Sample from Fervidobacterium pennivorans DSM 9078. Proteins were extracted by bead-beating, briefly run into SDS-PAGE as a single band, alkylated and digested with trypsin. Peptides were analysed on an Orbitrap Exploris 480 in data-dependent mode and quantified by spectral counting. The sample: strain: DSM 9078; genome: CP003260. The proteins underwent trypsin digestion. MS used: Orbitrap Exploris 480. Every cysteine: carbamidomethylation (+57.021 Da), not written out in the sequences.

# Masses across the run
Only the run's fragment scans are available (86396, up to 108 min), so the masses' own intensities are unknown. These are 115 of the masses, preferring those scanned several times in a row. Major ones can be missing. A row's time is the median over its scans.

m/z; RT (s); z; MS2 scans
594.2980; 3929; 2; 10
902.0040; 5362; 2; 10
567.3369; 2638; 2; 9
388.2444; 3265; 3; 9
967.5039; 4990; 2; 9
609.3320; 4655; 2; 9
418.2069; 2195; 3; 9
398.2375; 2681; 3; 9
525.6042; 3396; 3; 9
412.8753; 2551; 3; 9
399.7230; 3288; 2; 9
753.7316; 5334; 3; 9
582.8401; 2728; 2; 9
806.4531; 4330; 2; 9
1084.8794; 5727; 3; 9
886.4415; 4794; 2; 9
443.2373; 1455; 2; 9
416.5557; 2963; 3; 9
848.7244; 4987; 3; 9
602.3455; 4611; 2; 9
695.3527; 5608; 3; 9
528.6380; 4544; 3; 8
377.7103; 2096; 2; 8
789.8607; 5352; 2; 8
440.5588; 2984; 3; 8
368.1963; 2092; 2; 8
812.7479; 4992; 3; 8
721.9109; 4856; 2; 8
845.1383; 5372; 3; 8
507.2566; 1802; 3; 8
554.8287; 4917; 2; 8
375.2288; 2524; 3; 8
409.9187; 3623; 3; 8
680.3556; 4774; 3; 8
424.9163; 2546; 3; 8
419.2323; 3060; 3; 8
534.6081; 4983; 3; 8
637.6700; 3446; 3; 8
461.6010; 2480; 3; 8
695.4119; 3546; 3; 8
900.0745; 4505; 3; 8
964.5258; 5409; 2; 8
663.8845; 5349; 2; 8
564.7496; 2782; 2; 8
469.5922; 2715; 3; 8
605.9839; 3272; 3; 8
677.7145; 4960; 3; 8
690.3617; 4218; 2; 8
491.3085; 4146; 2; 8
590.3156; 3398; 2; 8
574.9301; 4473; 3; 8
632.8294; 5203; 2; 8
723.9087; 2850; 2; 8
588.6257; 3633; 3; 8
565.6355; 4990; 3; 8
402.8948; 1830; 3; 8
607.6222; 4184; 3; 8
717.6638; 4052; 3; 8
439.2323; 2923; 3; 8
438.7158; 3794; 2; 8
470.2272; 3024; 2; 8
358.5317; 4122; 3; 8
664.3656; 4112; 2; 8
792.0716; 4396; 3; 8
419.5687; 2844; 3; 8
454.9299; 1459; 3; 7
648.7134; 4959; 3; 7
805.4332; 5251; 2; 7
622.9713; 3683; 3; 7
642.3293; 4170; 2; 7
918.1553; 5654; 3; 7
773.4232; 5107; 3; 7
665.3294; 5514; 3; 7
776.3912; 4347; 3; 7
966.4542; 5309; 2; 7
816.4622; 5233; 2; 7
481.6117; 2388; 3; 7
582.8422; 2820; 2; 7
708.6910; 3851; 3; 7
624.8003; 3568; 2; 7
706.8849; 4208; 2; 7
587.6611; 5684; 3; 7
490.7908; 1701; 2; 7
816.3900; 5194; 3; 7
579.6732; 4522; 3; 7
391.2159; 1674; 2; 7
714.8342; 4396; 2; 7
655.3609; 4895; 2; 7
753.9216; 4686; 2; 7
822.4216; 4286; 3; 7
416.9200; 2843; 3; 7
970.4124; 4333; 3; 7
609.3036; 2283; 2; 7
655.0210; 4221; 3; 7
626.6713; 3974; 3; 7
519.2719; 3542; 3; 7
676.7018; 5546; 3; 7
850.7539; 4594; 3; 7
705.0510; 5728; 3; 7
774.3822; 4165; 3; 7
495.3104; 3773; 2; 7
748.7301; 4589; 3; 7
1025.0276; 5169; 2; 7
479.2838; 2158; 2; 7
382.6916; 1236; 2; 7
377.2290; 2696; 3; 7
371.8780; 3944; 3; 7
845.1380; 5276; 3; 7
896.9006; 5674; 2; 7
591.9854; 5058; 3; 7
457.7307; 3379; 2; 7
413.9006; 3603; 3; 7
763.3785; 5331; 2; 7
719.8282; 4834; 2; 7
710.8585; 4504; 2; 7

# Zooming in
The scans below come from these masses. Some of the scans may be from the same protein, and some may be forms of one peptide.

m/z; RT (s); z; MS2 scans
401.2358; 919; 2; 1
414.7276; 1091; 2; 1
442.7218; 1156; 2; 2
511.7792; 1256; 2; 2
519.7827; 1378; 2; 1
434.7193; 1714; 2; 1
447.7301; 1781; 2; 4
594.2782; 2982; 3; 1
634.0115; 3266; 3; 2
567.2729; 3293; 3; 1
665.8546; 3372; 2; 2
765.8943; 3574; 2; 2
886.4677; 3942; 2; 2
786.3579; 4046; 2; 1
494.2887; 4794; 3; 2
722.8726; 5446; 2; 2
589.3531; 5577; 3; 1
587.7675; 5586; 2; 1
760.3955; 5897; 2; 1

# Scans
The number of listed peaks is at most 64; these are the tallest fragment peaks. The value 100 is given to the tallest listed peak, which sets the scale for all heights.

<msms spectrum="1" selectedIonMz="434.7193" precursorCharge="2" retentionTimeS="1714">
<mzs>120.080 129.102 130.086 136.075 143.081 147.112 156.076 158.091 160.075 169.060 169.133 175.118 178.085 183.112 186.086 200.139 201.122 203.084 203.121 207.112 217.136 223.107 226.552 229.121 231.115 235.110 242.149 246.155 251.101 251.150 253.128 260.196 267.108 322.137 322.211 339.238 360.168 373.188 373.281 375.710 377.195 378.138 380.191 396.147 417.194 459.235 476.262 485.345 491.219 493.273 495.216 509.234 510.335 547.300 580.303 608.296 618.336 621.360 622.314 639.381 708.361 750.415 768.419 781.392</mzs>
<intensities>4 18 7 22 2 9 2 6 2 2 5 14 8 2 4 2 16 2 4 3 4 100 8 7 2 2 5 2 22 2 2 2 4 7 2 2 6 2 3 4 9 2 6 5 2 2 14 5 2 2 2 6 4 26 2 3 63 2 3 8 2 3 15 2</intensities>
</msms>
Assignment: SYAAVMAR
Estimated confidence: very high
From: Cysteine synthase (Ferpe_1992, H9UEU7)
Fragment annotation:
| m/z | ion |
|---|---|
| 136.08 | Y immonium |
| 143.08 | AA internal |
| 158.09 | y1-NH3 |
| 175.12 | y1 |
| 203.08 | MA internal |
| 203.12 | VM-CO internal |
| 223.11 | a2 |
| 231.12 | VM internal |
| 242.15 | AAV internal |
| 246.16 | y2 |
| 251.10 | b2 |
| 322.14 | b3 |
| 360.17 | y3-NH3 |
| 373.19 | AAVM internal |
| 377.20 | y3 |
| 459.24 | y4-NH3 |
| 476.26 | y4 |
| 547.30 | y5 |
| 618.34 | y6 |
| 781.39 | y7 |

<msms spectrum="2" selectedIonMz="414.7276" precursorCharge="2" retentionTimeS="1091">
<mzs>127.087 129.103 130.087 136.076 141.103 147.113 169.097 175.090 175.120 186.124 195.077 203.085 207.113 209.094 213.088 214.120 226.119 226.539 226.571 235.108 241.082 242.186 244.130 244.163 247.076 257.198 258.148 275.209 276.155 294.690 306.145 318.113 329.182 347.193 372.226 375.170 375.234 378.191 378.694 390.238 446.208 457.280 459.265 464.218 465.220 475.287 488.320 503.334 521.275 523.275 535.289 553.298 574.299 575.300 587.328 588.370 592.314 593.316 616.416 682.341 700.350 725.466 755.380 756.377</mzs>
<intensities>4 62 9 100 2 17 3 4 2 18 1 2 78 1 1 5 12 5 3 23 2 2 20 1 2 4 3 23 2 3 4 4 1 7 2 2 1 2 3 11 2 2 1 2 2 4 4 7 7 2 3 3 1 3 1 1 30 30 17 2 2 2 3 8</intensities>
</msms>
Assignment: (-17.03)-QKEIAEK
Estimated confidence: very low
Runners-up: (-17.03)-QEKIAEK, very low
The order of two neighbouring residues is in doubt.
From: Peptide methionine sulfoxide reductase MsrA (msrA, H9UAT9), if the peptide is right
Fragment annotation under the best match:
| m/z | ion |
|---|---|
| 129.10 | y1-H2O |
| 130.09 | y1-NH3 |
| 147.11 | y1 |
| 258.15 | y2-H2O |
| 276.16 | y2 |
| 329.18 | y3-H2O |
| 347.19 | y3 |
| 535.29 | b5-H2O |
| 553.30 | b5 |
| 682.34 | b6 |

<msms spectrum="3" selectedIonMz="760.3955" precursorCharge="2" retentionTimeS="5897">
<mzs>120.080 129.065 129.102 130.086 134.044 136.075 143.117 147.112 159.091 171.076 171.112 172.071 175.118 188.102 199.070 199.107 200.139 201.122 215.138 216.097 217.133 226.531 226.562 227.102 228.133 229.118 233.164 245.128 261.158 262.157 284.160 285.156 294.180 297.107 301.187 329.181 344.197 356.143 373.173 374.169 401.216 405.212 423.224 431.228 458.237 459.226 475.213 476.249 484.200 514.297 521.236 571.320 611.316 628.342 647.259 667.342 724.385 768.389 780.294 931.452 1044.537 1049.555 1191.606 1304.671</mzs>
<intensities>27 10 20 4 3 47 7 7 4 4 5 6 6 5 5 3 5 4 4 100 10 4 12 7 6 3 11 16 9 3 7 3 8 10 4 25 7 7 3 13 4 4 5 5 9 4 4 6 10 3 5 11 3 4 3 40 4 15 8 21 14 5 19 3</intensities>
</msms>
Assignment: TNIFIYTPFEFK
Estimated confidence: very high
From: S-adenosylmethionine:tRNA ribosyltransferase-isomerase (queA, H9UEM4)
Fragment annotation:
| m/z | ion |
|---|---|
| 120.08 | F immonium |
| 129.10 | y1-H2O |
| 130.09 | y1-NH3 |
| 136.08 | Y immonium |
| 147.11 | y1 |
| 171.11 | TP-CO internal |
| 188.10 | a2 |
| 199.07 | b2-NH3 |
| 199.11 | TP internal |
| 200.14 | NI-CO internal |
| 216.10 | b2 |
| 217.13 | PF-CO internal |
| 228.13 | NI internal |
| 233.16 | IF-CO internal |
| 245.13 | PF internal |
| 261.16 | IF internal |
| 294.18 | y2 |
| 301.19 | a3 |
| 329.18 | b3 |
| 374.17 | PFE internal |
| 405.21 | y3-H2O |
| 423.22 | y3 |
| 458.24 | b4-H2O |
| 459.23 | b4-NH3 |
| 475.21 | TPFE internal |
| 476.25 | b4 |
| 521.24 | PFEF internal |
| 571.32 | b5-H2O |
| 667.34 | y5 |
| 768.39 | y6 |
| 931.45 | y7 |
| 1044.54 | y8 |
| 1191.61 | y9 |

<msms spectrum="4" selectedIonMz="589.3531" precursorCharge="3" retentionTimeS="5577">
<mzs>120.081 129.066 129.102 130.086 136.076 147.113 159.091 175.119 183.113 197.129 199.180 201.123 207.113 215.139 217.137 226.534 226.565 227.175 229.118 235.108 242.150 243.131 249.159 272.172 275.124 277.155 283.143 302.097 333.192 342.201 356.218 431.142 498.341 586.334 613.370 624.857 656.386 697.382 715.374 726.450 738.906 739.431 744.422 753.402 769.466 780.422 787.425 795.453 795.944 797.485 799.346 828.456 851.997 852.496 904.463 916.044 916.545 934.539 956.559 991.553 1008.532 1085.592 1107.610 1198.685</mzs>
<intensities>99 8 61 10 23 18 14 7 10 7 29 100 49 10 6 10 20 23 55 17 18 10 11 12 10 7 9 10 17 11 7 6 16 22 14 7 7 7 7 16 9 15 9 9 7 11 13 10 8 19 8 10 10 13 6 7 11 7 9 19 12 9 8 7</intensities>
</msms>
Assignment: VELLLLEKIEPGVWK
Estimated confidence: very high
From: S-adenosylmethionine:tRNA ribosyltransferase-isomerase (queA, H9UEM4)
Fragment annotation:
| m/z | ion |
|---|---|
| 129.10 | y1-H2O |
| 130.09 | y1-NH3 |
| 147.11 | y1 |
| 159.09 | W immonium |
| 201.12 | a2 |
| 229.12 | b2 |
| 333.19 | y2 |
| 342.20 | b3 |
| 356.22 | ELL internal |
| 586.33 | y5 |
| 656.39 | y11²⁺ |
| 715.37 | y6 |
| 769.47 | y13²⁺ |
| 828.46 | y7 |
| 956.56 | y8 |
| 1085.59 | y9 |
| 1198.69 | y10 |

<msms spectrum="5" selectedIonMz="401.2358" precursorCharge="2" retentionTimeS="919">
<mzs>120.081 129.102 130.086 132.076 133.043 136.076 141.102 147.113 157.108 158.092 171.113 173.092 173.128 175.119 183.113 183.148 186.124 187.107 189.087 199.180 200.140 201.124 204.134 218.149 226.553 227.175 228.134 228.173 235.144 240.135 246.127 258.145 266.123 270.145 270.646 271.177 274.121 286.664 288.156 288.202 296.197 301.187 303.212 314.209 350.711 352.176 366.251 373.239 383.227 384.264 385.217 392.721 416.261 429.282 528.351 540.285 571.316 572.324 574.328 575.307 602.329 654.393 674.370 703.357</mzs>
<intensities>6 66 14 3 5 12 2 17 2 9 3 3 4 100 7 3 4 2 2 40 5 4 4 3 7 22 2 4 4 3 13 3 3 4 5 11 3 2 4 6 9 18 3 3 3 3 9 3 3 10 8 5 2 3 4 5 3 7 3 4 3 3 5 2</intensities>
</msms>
Assignment: CLVKPGK
Estimated confidence: very high
From: S-adenosylmethionine:tRNA ribosyltransferase-isomerase (queA, H9UEM4)
Fragment annotation:
| m/z | ion |
|---|---|
| 129.10 | y1-H2O |
| 130.09 | y1-NH3 |
| 133.04 | a1 |
| 147.11 | y1 |
| 186.12 | y2-H2O |
| 187.11 | y2-NH3 |
| 204.13 | y2 |
| 246.13 | a2 |
| 274.12 | b2 |
| 301.19 | y3 |
| 392.72 | parent-NH3²⁺ |
| 429.28 | y4 |
| 528.35 | y5 |

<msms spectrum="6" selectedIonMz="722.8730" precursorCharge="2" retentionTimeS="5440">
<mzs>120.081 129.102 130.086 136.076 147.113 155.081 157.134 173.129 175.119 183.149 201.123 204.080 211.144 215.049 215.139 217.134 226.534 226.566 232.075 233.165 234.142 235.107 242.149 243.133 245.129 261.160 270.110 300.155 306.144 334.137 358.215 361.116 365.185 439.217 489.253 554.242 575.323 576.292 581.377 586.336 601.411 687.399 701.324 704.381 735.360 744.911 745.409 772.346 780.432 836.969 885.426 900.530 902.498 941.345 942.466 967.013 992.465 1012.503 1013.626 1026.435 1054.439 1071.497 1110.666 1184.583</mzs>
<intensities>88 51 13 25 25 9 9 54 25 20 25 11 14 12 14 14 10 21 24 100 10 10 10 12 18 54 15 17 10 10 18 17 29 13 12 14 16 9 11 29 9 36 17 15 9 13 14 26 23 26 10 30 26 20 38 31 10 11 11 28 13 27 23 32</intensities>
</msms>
Assignment: FIIEGIAFDYEK
Estimated confidence: very high
From: Cysteine synthase (Ferpe_1992, H9UEU7)
Fragment annotation:
| m/z | ion |
|---|---|
| 120.08 | F immonium |
| 129.10 | y1-H2O |
| 130.09 | y1-NH3 |
| 136.08 | Y immonium |
| 147.11 | y1 |
| 233.17 | a2 |
| 242.15 | GIA internal |
| 261.16 | b2 |
| 300.16 | IEG internal |
| 334.14 | AFD internal |
| 439.22 | y3 |
| 554.24 | y4 |
| 701.32 | y5 |
| 772.35 | y6 |
| 885.43 | y7 |
| 942.47 | y8 |
| 1071.50 | y9 |
| 1184.58 | y10 |

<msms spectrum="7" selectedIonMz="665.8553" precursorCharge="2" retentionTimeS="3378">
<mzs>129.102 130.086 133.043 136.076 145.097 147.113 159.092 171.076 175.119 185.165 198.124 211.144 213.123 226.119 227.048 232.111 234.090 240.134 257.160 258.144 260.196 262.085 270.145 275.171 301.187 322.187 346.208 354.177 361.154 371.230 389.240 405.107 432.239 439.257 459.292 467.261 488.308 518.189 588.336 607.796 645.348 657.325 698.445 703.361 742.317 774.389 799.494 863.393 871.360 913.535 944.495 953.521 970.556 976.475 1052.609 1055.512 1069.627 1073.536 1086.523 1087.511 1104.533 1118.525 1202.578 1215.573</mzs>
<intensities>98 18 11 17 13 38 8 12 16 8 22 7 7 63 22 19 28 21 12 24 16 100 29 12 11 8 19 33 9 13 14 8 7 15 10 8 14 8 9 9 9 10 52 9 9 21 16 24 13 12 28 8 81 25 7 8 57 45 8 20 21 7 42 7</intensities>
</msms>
Assignment: TCVGNTPLVELK
Estimated confidence: very high
From: Cysteine synthase (Ferpe_1992, H9UEU7)
Fragment annotation:
| m/z | ion |
|---|---|
| 129.10 | y1-H2O |
| 130.09 | y1-NH3 |
| 133.04 | C(cam) immonium |
| 147.11 | y1 |
| 234.09 | a2 |
| 260.20 | y2 |
| 262.09 | b2 |
| 361.15 | b3 |
| 371.23 | y3-H2O |
| 389.24 | y3 |
| 439.26 | PLVE internal |
| 488.31 | y4 |
| 698.45 | y6 |
| 799.49 | y7 |
| 913.54 | y8 |
| 953.52 | y9-NH3 |
| 970.56 | y9 |
| 1069.63 | y10 |

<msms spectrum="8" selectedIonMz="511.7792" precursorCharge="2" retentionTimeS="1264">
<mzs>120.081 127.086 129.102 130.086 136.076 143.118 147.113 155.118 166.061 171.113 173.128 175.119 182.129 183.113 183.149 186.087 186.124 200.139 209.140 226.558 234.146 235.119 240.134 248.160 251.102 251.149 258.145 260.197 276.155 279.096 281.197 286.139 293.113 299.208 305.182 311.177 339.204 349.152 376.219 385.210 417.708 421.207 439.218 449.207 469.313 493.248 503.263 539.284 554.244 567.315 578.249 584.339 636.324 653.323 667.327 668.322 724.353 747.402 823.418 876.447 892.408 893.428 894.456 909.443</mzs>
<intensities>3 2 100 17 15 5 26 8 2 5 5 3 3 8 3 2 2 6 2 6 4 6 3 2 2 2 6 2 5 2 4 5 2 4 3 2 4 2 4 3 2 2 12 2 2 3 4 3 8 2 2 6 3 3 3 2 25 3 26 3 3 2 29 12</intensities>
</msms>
Assignment: KAVGIDYEK
Estimated confidence: very high
From: Cysteine synthase (Ferpe_1992, H9UEU7)
Fragment annotation:
| m/z | ion |
|---|---|
| 129.10 | y1-H2O |
| 130.09 | y1-NH3 |
| 136.08 | Y immonium |
| 143.12 | AV-CO internal |
| 147.11 | y1 |
| 171.11 | AV internal |
| 182.13 | b2-H2O |
| 183.11 | b2-NH3 |
| 200.14 | b2 |
| 251.10 | DY-CO internal |
| 258.15 | y2-H2O |
| 276.16 | y2 |
| 279.10 | DY internal |
| 281.20 | b3-H2O |
| 286.14 | GID internal |
| 293.11 | YE internal |
| 299.21 | b3 |
| 339.20 | b4-NH3 |
| 385.21 | VGID internal |
| 421.21 | y3-H2O |
| 439.22 | y3 |
| 469.31 | b5 |
| 503.26 | parent-NH3²⁺ |
| 554.24 | y4 |
| 567.32 | b6-NH3 |
| 584.34 | b6 |
| 667.33 | y5 |
| 724.35 | y6 |
| 747.40 | b7 |
| 823.42 | y7 |
| 876.45 | b8 |
| 894.46 | y8 |

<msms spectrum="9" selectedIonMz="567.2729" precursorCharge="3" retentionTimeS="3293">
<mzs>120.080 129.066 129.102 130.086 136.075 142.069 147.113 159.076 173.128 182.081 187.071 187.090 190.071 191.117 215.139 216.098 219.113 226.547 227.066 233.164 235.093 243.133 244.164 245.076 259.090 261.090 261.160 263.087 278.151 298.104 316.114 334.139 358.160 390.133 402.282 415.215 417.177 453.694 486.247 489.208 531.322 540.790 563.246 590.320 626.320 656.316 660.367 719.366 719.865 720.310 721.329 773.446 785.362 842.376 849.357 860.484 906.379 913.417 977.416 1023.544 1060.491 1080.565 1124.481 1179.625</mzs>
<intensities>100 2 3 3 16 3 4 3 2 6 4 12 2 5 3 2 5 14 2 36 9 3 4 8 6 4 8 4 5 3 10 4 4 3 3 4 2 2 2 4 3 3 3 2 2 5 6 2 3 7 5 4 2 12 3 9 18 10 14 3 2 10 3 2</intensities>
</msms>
Assignment: MMEEVGYSLEEVRK
Estimated confidence: low
Runners-up: MMEEVGYSIEEVRK, low
Mass alone cannot separate the I and L versions.
From: Cysteine synthase (Ferpe_1992, H9UEU7)
Fragment annotation under the best match:
| m/z | ion |
|---|---|
| 129.10 | y1-H2O |
| 130.09 | y1-NH3 |
| 136.08 | Y immonium |
| 147.11 | y1 |
| 235.09 | a2 |
| 245.08 | b2-H2O |
| 263.09 | b2 |
| 358.16 | EEV internal |
| 390.13 | MEE internal |
| 402.28 | y3 |
| 531.32 | y4 |
| 540.79 | y9²⁺ |
| 590.32 | y10²⁺ |
| 660.37 | y5 |
| 719.37 | y12²⁺ |
| 719.87 | y12²⁺ iso1 |
| 773.45 | y6 |
| 860.48 | y7 |
| 1023.54 | y8 |
| 1080.57 | y9 |
| 1179.63 | y10 |
Probably co-isolated: FLEDAFAGESM(+15.99)AHMK, charge 3, m/z 567.25; its peaks: b2 261.16, y2 278.15, y4 486.25, y6 720.31, y7 849.36, y8 906.38, y9 977.42, y10 1124.48

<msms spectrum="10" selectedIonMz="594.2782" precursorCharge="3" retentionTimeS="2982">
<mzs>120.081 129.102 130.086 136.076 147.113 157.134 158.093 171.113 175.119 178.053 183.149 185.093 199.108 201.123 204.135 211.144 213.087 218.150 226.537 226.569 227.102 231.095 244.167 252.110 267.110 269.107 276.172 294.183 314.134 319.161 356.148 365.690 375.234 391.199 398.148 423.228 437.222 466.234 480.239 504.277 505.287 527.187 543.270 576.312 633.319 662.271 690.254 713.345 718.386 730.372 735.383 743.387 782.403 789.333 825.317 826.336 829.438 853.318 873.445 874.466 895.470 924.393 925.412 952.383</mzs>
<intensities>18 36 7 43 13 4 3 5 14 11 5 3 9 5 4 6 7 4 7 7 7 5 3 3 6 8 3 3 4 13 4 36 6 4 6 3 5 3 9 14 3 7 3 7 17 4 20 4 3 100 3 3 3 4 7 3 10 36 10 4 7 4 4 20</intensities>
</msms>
Assignment: MHEEYYVVPEETVR
Estimated confidence: very high
From: S-adenosylmethionine:tRNA ribosyltransferase-isomerase (queA, H9UEM4)
Fragment annotation:
| m/z | ion |
|---|---|
| 136.08 | Y immonium |
| 158.09 | y1-NH3 |
| 175.12 | y1 |
| 199.11 | PE-CO internal |
| 201.12 | TV internal |
| 213.09 | ET-H2O internal |
| 227.10 | PE internal |
| 231.10 | ET internal |
| 267.11 | HE internal |
| 269.11 | b2 |
| 356.15 | PEE internal |
| 365.69 | y6²⁺ |
| 375.23 | y3 |
| 398.15 | b3 |
| 504.28 | y4 |
| 527.19 | b4 |
| 633.32 | y5 |
| 690.25 | b5 |
| 713.35 | y6-NH3 |
| 730.37 | y6 |
| 825.32 | a6 |
| 829.44 | y7 |
| 853.32 | b6 |
| 924.39 | a7 |
| 952.38 | b7 |

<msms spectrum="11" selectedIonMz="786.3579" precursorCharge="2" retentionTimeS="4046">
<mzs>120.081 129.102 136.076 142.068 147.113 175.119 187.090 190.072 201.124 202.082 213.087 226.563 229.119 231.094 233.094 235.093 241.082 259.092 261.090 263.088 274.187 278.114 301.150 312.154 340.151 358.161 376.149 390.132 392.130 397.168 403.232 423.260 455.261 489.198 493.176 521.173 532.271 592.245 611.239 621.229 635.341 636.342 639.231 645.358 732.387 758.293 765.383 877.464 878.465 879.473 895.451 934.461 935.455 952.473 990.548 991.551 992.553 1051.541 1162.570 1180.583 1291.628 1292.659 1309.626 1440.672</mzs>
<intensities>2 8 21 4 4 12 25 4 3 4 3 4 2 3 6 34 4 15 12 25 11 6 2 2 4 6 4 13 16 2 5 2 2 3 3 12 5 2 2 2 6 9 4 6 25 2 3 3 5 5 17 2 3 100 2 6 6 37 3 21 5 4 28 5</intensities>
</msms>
Assignment: MMEEVGYSLEEVR
Estimated confidence: low
Runners-up: MMEEVGYSIEEVR, low
Mass alone cannot separate the I and L versions.
From: Cysteine synthase (Ferpe_1992, H9UEU7)
Fragment annotation under the best match:
| m/z | ion |
|---|---|
| 136.08 | Y immonium |
| 175.12 | y1 |
| 201.12 | SL internal |
| 229.12 | EV internal |
| 233.09 | ME-CO internal |
| 235.09 | a2 |
| 241.08 | EE-H2O internal |
| 259.09 | EE internal |
| 261.09 | ME internal |
| 263.09 | b2 |
| 274.19 | y2 |
| 340.15 | EEV-H2O internal |
| 358.16 | EEV internal |
| 390.13 | MEE internal |
| 392.13 | b3 |
| 403.23 | y3 |
| 489.20 | MEEV internal |
| 493.18 | a4 |
| 521.17 | b4 |
| 532.27 | y4 |
| 645.36 | y5 |
| 732.39 | y6 |
| 895.45 | y7 |
| 934.46 | y8-H2O |
| 935.46 | y8-NH3 |
| 952.47 | y8 |
| 1051.54 | y9 |
| 1162.57 | y10-H2O |
| 1180.58 | y10 |
| 1309.63 | y11 |
| 1440.67 | y12 |

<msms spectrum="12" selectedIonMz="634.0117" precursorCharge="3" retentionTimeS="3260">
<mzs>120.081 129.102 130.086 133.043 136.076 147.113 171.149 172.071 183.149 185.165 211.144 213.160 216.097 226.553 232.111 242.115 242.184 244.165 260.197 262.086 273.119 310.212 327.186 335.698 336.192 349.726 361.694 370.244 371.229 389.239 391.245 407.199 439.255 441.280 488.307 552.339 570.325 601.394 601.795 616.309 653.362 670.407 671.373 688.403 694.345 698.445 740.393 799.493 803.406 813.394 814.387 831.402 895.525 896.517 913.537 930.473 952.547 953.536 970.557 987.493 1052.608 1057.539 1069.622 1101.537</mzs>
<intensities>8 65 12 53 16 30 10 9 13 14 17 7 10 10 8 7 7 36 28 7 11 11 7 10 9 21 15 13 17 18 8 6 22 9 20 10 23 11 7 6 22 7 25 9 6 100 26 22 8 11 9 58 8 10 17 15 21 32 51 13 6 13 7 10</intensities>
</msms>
Against scan 7, this peptide measures about 569.32 Da heavier. Shared peaks include scan 7's y2, y3, y4, y6, y7, y8, y9 and y10. Moved by the same mass: that scan's b2 to 831.40 (b7 here), b3 to 930.47 (b8 here).
Assignment: KIQAETCVGNTPLVELK
Estimated confidence: very high
From: Cysteine synthase (Ferpe_1992, H9UEU7)
Fragment annotation:
| m/z | ion |
|---|---|
| 129.10 | y1-H2O |
| 130.09 | y1-NH3 |
| 133.04 | C(cam) immonium |
| 147.11 | y1 |
| 172.07 | GN internal |
| 183.15 | PL-CO internal |
| 185.17 | LV-CO internal |
| 211.14 | PL internal |
| 213.16 | LV internal |
| 216.10 | NT internal |
| 242.18 | b2 |
| 260.20 | y2 |
| 262.09 | TC internal |
| 273.12 | GNT internal |
| 310.21 | PLV internal |
| 327.19 | b6-H2O²⁺ |
| 336.19 | b6²⁺ |
| 349.73 | y6²⁺ |
| 370.24 | b3 |
| 371.23 | y3-H2O |
| 389.24 | y3 |
| 391.25 | y7-H2O²⁺ |
| 407.20 | b7-H2O²⁺ |
| 439.26 | PLVE internal |
| 441.28 | b4 |
| 488.31 | y4 |
| 552.34 | PLVEL internal |
| 570.33 | b5 |
| 601.39 | y5 |
| 601.80 | b11²⁺ |
| 653.36 | b6-H2O |
| 671.37 | b6 |
| 698.45 | y6 |
| 799.49 | y7 |
| 803.41 | a7 |
| 813.39 | b7-H2O |
| 831.40 | b7 |
| 895.53 | y8-H2O |
| 913.54 | y8 |
| 930.47 | b8 |
| 952.55 | y9-H2O |
| 953.54 | y9-NH3 |
| 970.56 | y9 |
| 987.49 | b9 |
| 1069.62 | y10 |
| 1101.54 | b10 |

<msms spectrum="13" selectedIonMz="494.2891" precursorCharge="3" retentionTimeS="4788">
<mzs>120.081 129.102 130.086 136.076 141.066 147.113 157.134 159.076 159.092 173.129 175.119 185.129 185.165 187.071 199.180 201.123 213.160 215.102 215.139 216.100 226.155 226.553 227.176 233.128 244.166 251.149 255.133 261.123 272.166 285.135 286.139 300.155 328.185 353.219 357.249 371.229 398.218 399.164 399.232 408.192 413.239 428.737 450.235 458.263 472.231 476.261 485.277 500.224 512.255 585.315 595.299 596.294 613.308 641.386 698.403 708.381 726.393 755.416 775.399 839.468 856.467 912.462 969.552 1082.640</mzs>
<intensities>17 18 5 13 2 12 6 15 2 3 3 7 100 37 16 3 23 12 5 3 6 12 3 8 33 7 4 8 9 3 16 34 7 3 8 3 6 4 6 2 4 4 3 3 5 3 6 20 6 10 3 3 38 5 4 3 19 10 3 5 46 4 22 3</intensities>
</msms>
Assignment: LVDALITNFHLPK
Estimated confidence: very high
From: S-adenosylmethionine:tRNA ribosyltransferase-isomerase (queA, H9UEM4)
Fragment annotation:
| m/z | ion |
|---|---|
| 120.08 | F immonium |
| 129.10 | y1-H2O |
| 130.09 | y1-NH3 |
| 147.11 | y1 |
| 157.13 | AL-CO internal |
| 159.08 | DA-CO internal |
| 185.13 | AL internal |
| 185.17 | a2 |
| 187.07 | DA internal |
| 199.18 | LI-CO internal |
| 213.16 | b2 |
| 215.10 | VD internal |
| 215.14 | IT internal |
| 216.10 | TN internal |
| 226.16 | y2-H2O |
| 227.18 | LI internal |
| 244.17 | y2 |
| 251.15 | HL internal |
| 285.14 | FH internal |
| 286.14 | VDA internal |
| 300.16 | DAL internal |
| 328.19 | b3 |
| 357.25 | y3 |
| 398.22 | FHL internal |
| 413.24 | DALI internal |
| 428.74 | y7²⁺ |
| 485.28 | y8²⁺ |
| 500.22 | TNFH internal |
| 755.42 | y6 |
| 856.47 | y7 |
| 969.55 | y8 |
| 1082.64 | y9 |

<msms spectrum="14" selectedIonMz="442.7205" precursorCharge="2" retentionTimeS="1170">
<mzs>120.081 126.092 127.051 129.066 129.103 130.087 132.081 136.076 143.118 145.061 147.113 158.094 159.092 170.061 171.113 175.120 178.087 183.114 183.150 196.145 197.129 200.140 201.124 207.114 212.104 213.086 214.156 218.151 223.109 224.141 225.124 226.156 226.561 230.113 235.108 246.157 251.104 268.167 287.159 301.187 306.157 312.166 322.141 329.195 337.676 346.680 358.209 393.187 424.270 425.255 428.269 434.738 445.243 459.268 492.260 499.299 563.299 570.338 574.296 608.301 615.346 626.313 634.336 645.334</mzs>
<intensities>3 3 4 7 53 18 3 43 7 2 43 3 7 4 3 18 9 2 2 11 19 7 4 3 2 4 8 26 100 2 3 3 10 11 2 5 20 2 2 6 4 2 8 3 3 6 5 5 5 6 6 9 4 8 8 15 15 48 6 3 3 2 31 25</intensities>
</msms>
Against scan 1, this peptide measures about 16.00 Da heavier. Shared peaks include that scan's b2, b3, y1 and y2. Shifted by that mass: scan 1's y4 to 492.26, y5 to 563.30, y6 to 634.34.
Assignment: SYAAVM(+15.99)AR
Estimated confidence: high
From: Cysteine synthase (Ferpe_1992, H9UEU7)
Fragment annotation:
| m/z | ion |
|---|---|
| 136.08 | Y immonium |
| 158.09 | y1-NH3 |
| 175.12 | y1 |
| 223.11 | a2 |
| 246.16 | y2 |
| 251.10 | b2 |
| 322.14 | b3 |
| 329.20 | y3-CH4SO |
| 492.26 | y4 |
| 499.30 | y5-CH4SO |
| 563.30 | y5 |
| 570.34 | y6-CH4SO |
| 634.34 | y6 |

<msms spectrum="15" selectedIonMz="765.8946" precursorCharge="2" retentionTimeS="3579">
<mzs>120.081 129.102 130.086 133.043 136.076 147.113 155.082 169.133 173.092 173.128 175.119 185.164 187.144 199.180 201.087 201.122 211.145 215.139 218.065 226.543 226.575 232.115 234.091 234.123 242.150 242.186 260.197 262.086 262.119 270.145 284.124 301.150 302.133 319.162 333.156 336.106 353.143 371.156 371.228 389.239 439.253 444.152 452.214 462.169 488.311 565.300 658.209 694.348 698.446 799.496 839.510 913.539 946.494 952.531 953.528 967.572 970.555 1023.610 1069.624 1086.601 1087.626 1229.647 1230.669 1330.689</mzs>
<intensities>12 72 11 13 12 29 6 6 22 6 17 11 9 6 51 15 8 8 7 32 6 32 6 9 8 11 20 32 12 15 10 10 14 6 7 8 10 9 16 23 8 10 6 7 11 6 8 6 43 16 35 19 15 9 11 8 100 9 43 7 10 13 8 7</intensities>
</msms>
Compared with scan 7, this peptide measures about 200.08 Da heavier. The peaks in common include scan 7's y2, y3, y4, y6, y7, y8, y9 and y10. Moved by the same mass: scan 7's b2 to 462.17 (b4 here).
Assignment: AETCVGNTPLVELK
Estimated confidence: very high
From: Cysteine synthase (Ferpe_1992, H9UEU7)
Fragment annotation:
| m/z | ion |
|---|---|
| 129.10 | y1-H2O |
| 130.09 | y1-NH3 |
| 133.04 | C(cam) immonium |
| 147.11 | y1 |
| 173.09 | a2 |
| 201.09 | b2 |
| 211.15 | PL internal |
| 234.09 | TC-CO internal |
| 242.19 | y2-H2O |
| 260.20 | y2 |
| 262.09 | TC internal |
| 284.12 | b3-H2O |
| 302.13 | b3 |
| 371.23 | y3-H2O |
| 389.24 | y3 |
| 439.25 | PLVE internal |
| 444.15 | b4-H2O |
| 462.17 | b4 |
| 488.31 | y4 |
| 698.45 | y6 |
| 799.50 | y7 |
| 913.54 | y8 |
| 952.53 | y9-H2O |
| 953.53 | y9-NH3 |
| 970.56 | y9 |
| 1069.62 | y10 |
| 1229.65 | y11 |
| 1330.69 | y12 |

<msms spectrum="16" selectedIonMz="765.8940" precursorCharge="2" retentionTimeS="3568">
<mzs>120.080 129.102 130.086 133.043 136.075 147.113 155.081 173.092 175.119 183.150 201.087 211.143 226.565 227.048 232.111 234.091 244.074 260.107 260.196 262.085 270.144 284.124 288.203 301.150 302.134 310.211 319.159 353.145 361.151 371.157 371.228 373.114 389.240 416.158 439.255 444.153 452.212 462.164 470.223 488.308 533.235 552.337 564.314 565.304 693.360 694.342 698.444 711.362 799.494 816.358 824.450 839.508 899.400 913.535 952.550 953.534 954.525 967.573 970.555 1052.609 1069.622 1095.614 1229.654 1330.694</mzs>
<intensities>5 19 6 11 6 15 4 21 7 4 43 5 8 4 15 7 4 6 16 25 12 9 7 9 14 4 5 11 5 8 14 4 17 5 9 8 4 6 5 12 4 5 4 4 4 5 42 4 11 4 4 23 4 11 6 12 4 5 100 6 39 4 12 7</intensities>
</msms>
Same precursor as scan 15 and at about the same time. Shared peaks include that scan's y4, y6, y7, y8, y9, y10, y11 and y12.
Assignment: AETCVGNTPLVELK
Estimated confidence: very high
From: Cysteine synthase (Ferpe_1992, H9UEU7)
Fragment annotation:
| m/z | ion |
|---|---|
| 129.10 | y1-H2O |
| 130.09 | y1-NH3 |
| 133.04 | C(cam) immonium |
| 147.11 | y1 |
| 173.09 | a2 |
| 183.15 | PL-CO internal |
| 201.09 | b2 |
| 211.14 | PL internal |
| 232.11 | CV-CO internal |
| 234.09 | TC-CO internal |
| 244.07 | TC-H2O internal |
| 260.11 | CV internal |
| 260.20 | y2 |
| 262.09 | TC internal |
| 284.12 | b3-H2O |
| 302.13 | b3 |
| 310.21 | PLV internal |
| 361.15 | TCV internal |
| 371.23 | y3-H2O |
| 389.24 | y3 |
| 439.26 | PLVE internal |
| 444.15 | b4-H2O |
| 462.16 | b4 |
| 488.31 | y4 |
| 552.34 | PLVEL internal |
| 698.44 | y6 |
| 799.49 | y7 |
| 913.54 | y8 |
| 952.55 | y9-H2O |
| 953.53 | y9-NH3 |
| 970.56 | y9 |
| 1069.62 | y10 |
| 1229.65 | y11 |
| 1330.69 | y12 |

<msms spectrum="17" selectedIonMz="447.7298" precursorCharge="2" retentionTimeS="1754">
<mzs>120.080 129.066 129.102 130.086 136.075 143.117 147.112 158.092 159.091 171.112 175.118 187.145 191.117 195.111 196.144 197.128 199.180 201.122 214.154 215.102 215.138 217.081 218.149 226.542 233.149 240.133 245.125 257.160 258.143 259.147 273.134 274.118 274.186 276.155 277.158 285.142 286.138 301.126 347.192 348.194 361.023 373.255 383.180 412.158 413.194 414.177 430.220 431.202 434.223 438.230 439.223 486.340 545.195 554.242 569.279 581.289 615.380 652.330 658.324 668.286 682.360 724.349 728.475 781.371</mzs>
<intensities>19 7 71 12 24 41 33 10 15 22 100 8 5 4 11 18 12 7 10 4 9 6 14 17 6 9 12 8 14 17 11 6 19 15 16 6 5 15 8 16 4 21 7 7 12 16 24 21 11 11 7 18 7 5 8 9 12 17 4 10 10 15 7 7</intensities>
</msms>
Against scan 8, the neutral mass is about 128.10 Da lighter. Shared peaks include that scan's y1, y2, y4 and y6. Shifted by that mass: scan 8's b3 to 171.11 (b2 here).
Assignment: AVGIDYEK
Estimated confidence: very high
From: Cysteine synthase (Ferpe_1992, H9UEU7)
Fragment annotation:
| m/z | ion |
|---|---|
| 129.10 | y1-H2O |
| 130.09 | y1-NH3 |
| 136.08 | Y immonium |
| 143.12 | a2 |
| 147.11 | y1 |
| 171.11 | b2 |
| 258.14 | y2-H2O |
| 276.16 | y2 |
| 286.14 | GID internal |
| 438.23 | b5-H2O |
| 554.24 | y4 |
| 724.35 | y6 |

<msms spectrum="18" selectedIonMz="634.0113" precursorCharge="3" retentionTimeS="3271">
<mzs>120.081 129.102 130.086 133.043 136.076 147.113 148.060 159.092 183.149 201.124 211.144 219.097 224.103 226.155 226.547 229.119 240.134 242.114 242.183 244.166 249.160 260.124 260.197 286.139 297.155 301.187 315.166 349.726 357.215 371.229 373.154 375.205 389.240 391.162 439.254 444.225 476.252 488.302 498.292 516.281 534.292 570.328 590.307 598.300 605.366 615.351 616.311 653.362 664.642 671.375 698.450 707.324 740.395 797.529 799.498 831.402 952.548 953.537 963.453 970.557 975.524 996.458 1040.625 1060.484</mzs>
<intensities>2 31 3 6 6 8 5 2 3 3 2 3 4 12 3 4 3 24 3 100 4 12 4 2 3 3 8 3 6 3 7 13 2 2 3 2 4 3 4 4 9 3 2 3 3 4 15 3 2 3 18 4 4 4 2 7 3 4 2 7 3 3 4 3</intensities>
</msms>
The same precursor as scan 12 and at about the same time. Recurring here: that scan's y1, y2, y3, y4, y6, y6²⁺, y7 and y9.
Assignment: KIQAETCVGNTPLVELK
Estimated confidence: very high
From: Cysteine synthase (Ferpe_1992, H9UEU7)
Fragment annotation:
| m/z | ion |
|---|---|
| 129.10 | y1-H2O |
| 130.09 | y1-NH3 |
| 133.04 | C(cam) immonium |
| 147.11 | y1 |
| 242.18 | b2 |
| 260.20 | y2 |
| 349.73 | y6²⁺ |
| 371.23 | y3-H2O |
| 389.24 | y3 |
| 488.30 | y4 |
| 570.33 | b5 |
| 653.36 | b6-H2O |
| 671.38 | b6 |
| 698.45 | y6 |
| 799.50 | y7 |
| 831.40 | b7 |
| 952.55 | y9-H2O |
| 953.54 | y9-NH3 |
| 970.56 | y9 |

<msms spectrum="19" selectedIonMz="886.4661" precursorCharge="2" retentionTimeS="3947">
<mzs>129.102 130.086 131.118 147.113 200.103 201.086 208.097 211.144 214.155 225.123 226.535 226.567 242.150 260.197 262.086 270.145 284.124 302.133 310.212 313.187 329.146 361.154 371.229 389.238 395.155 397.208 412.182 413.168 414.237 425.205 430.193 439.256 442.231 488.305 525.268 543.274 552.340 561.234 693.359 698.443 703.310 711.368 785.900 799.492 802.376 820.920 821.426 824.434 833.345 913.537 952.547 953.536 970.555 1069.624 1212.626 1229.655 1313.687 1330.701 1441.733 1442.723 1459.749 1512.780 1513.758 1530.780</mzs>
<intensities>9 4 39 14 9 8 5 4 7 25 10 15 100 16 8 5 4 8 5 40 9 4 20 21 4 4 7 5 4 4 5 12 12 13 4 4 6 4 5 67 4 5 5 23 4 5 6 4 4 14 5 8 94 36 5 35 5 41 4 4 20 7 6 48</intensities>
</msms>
Against scan 18, this peptide measures about 128.09 Da lighter. Shared peaks include that scan's y1, y2, y3, y4, y6, y7 and y9. Shifted by that mass: scan 18's b5 to 442.23 (b4 here), b6 to 543.27 (b5 here), b7 to 703.31 (b6 here).
Assignment: IQAETCVGNTPLVELK
Estimated confidence: very high
From: Cysteine synthase (Ferpe_1992, H9UEU7)
Fragment annotation:
| m/z | ion |
|---|---|
| 129.10 | y1-H2O |
| 130.09 | y1-NH3 |
| 147.11 | y1 |
| 200.10 | QA internal |
| 201.09 | AE internal |
| 211.14 | PL internal |
| 214.16 | a2 |
| 225.12 | b2-NH3 |
| 242.15 | b2 |
| 260.20 | y2 |
| 262.09 | TC internal |
| 284.12 | AET-H2O internal |
| 302.13 | AET internal |
| 310.21 | PLV internal |
| 313.19 | b3 |
| 329.15 | QAE internal |
| 361.15 | TCV internal |
| 371.23 | y3-H2O |
| 389.24 | y3 |
| 414.24 | a4 |
| 425.21 | b4-NH3 |
| 430.19 | QAET internal |
| 439.26 | PLVE internal |
| 442.23 | b4 |
| 488.31 | y4 |
| 525.27 | b5-H2O |
| 543.27 | b5 |
| 552.34 | PLVEL internal |
| 698.44 | y6 |
| 703.31 | b6 |
| 799.49 | y7 |
| 802.38 | b7 |
| 820.92 | y15-H2O²⁺ |
| 821.43 | y15-H2O²⁺ iso1 |
| 913.54 | y8 |
| 952.55 | y9-H2O |
| 953.54 | y9-NH3 |
| 970.56 | y9 |
| 1069.62 | y10 |
| 1212.63 | y11-NH3 |
| 1229.66 | y11 |
| 1313.69 | y12-NH3 |
| 1330.70 | y12 |
| 1441.73 | y13-H2O |
| 1442.72 | y13-NH3 |
| 1459.75 | y13 |
| 1512.78 | y14-H2O |
| 1513.76 | y14-NH3 |
| 1530.78 | y14 |

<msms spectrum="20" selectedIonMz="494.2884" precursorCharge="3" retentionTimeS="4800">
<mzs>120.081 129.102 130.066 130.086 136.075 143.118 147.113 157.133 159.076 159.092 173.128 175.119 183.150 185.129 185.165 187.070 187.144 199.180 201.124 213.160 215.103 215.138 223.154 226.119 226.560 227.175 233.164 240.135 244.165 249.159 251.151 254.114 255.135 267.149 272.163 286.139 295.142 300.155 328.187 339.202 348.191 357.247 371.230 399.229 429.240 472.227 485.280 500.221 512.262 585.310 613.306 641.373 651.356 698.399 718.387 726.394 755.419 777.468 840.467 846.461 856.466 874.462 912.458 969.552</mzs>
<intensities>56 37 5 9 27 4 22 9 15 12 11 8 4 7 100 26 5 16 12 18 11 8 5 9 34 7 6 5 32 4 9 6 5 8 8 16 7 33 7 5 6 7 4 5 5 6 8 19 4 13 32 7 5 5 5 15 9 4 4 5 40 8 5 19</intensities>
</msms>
The same precursor as scan 13 and at about the same time. The peaks in common include scan 13's b3, y1, y2, y3, y6, y7, y8 and y8²⁺.
Assignment: LVDALITNFHLPK
Estimated confidence: very high
From: S-adenosylmethionine:tRNA ribosyltransferase-isomerase (queA, H9UEM4)
Fragment annotation:
| m/z | ion |
|---|---|
| 120.08 | F immonium |
| 129.10 | y1-H2O |
| 130.09 | y1-NH3 |
| 147.11 | y1 |
| 185.17 | a2 |
| 213.16 | b2 |
| 244.17 | y2 |
| 286.14 | VDA internal |
| 300.16 | DAL internal |
| 328.19 | b3 |
| 357.25 | y3 |
| 371.23 | a4 |
| 399.23 | b4 |
| 485.28 | y8²⁺ |
| 500.22 | TNFH internal |
| 512.26 | NFHL internal |
| 641.37 | y5 |
| 755.42 | y6 |
| 856.47 | y7 |
| 969.55 | y8 |

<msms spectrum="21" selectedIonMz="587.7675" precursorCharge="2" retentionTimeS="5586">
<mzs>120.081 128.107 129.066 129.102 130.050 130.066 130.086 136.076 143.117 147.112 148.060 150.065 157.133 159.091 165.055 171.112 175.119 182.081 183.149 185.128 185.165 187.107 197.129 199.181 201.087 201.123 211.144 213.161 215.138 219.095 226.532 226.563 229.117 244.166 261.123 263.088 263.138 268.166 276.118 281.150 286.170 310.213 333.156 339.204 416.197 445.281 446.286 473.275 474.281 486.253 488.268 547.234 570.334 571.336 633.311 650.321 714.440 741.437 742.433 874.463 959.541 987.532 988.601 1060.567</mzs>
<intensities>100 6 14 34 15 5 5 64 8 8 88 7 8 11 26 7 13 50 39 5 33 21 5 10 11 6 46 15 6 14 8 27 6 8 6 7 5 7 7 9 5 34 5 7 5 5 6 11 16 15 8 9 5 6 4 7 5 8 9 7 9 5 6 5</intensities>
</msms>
Assignment: unassigned

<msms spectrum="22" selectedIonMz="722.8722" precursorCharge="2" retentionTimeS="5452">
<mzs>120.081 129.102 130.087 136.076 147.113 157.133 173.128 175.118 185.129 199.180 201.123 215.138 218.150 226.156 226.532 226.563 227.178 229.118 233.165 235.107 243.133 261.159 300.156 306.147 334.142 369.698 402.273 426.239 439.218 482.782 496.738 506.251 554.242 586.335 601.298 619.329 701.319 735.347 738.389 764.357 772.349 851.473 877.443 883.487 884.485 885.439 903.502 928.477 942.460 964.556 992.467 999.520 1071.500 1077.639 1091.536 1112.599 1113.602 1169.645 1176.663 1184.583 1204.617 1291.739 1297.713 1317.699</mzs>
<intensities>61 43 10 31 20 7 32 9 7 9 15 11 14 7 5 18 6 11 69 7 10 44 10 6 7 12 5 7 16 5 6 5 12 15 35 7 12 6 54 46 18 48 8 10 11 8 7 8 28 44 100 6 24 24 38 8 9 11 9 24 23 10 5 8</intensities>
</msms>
Same precursor as scan 6 and at about the same time. The peaks in common include that scan's y3, y4, y5, y6, y7, y8, y9 and y10.
Assignment: FIIEGIAFDYEK
Estimated confidence: very high
From: Cysteine synthase (Ferpe_1992, H9UEU7)
Fragment annotation:
| m/z | ion |
|---|---|
| 120.08 | F immonium |
| 129.10 | y1-H2O |
| 130.09 | y1-NH3 |
| 136.08 | Y immonium |
| 147.11 | y1 |
| 233.17 | a2 |
| 261.16 | b2 |
| 300.16 | IEG internal |
| 334.14 | AFD internal |
| 439.22 | y3 |
| 554.24 | y4 |
| 701.32 | y5 |
| 772.35 | y6 |
| 885.44 | y7 |
| 942.46 | y8 |
| 1071.50 | y9 |
| 1184.58 | y10 |

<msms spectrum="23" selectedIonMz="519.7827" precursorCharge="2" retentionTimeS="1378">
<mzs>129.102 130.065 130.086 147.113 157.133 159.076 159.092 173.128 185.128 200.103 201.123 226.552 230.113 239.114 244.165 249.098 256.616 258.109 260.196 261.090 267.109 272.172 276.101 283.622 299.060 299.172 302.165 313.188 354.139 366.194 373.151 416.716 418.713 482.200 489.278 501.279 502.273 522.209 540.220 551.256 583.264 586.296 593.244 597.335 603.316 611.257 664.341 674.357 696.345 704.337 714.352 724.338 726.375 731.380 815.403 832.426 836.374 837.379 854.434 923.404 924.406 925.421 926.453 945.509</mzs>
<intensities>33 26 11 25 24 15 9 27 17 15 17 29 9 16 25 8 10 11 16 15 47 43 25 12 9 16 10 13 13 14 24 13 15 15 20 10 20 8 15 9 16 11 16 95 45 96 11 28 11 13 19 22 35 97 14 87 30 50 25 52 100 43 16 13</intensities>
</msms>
Assignment: IAQEPVEPR
Estimated confidence: high
From: S-adenosylmethionine:tRNA ribosyltransferase-isomerase (queA, H9UEM4)
Fragment annotation:
| m/z | ion |
|---|---|
| 157.13 | a2 |
| 185.13 | b2 |
| 272.17 | y2 |
| 299.17 | y5²⁺ |
| 313.19 | b3 |
| 418.71 | y7-H2O²⁺ |
| 597.34 | y5 |
| 726.38 | y6 |
| 854.43 | y7 |

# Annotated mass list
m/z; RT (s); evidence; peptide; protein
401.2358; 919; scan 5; CLVKPGK; queA
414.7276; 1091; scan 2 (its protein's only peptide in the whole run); (-17.03)-QKEIAEK (only a guess); msrA, if the peptide is right (rests on one peptide)
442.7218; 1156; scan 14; SYAAVM(+15.99)AR; Cysteine synthase (H9UEU7)
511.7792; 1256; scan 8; KAVGIDYEK; Cysteine synthase (H9UEU7)
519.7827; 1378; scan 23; IAQEPVEPR; queA
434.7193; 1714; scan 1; SYAAVMAR; Cysteine synthase (H9UEU7)
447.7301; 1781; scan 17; AVGIDYEK; Cysteine synthase (H9UEU7)
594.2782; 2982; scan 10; MHEEYYVVPEETVR; queA
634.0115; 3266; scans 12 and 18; KIQAETCVGNTPLVELK; Cysteine synthase (H9UEU7)
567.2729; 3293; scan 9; MMEEVGYSLEEVRK (I or L uncertain); Cysteine synthase (H9UEU7)
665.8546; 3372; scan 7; TCVGNTPLVELK; Cysteine synthase (H9UEU7)
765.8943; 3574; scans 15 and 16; AETCVGNTPLVELK; Cysteine synthase (H9UEU7)
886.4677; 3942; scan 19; IQAETCVGNTPLVELK; Cysteine synthase (H9UEU7)
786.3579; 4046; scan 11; MMEEVGYSLEEVR (I or L uncertain); Cysteine synthase (H9UEU7)
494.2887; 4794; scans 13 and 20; LVDALITNFHLPK; queA
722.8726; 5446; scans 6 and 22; FIIEGIAFDYEK; Cysteine synthase (H9UEU7)
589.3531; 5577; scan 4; VELLLLEKIEPGVWK; queA
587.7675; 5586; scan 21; unknown; -
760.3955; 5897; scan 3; TNIFIYTPFEFK; queA

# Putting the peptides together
- Scans 1, 6, 7, 8, 9, 11, 12, 14, 15, 16, 17, 18, 19 and 22: 10 peptides of Cysteine synthase (Ferpe_1992, H9UEU7). These scans cover residues 6-13 and 20-70 of its 473 residues.
- Scans 3, 4, 5, 10, 13, 20 and 23: 6 peptides of S-adenosylmethionine:tRNA ribosyltransferase-isomerase (queA, H9UEM4). These scans cover residues 21-29, 84-105, 231-244 and 283-307 of its 347 residues.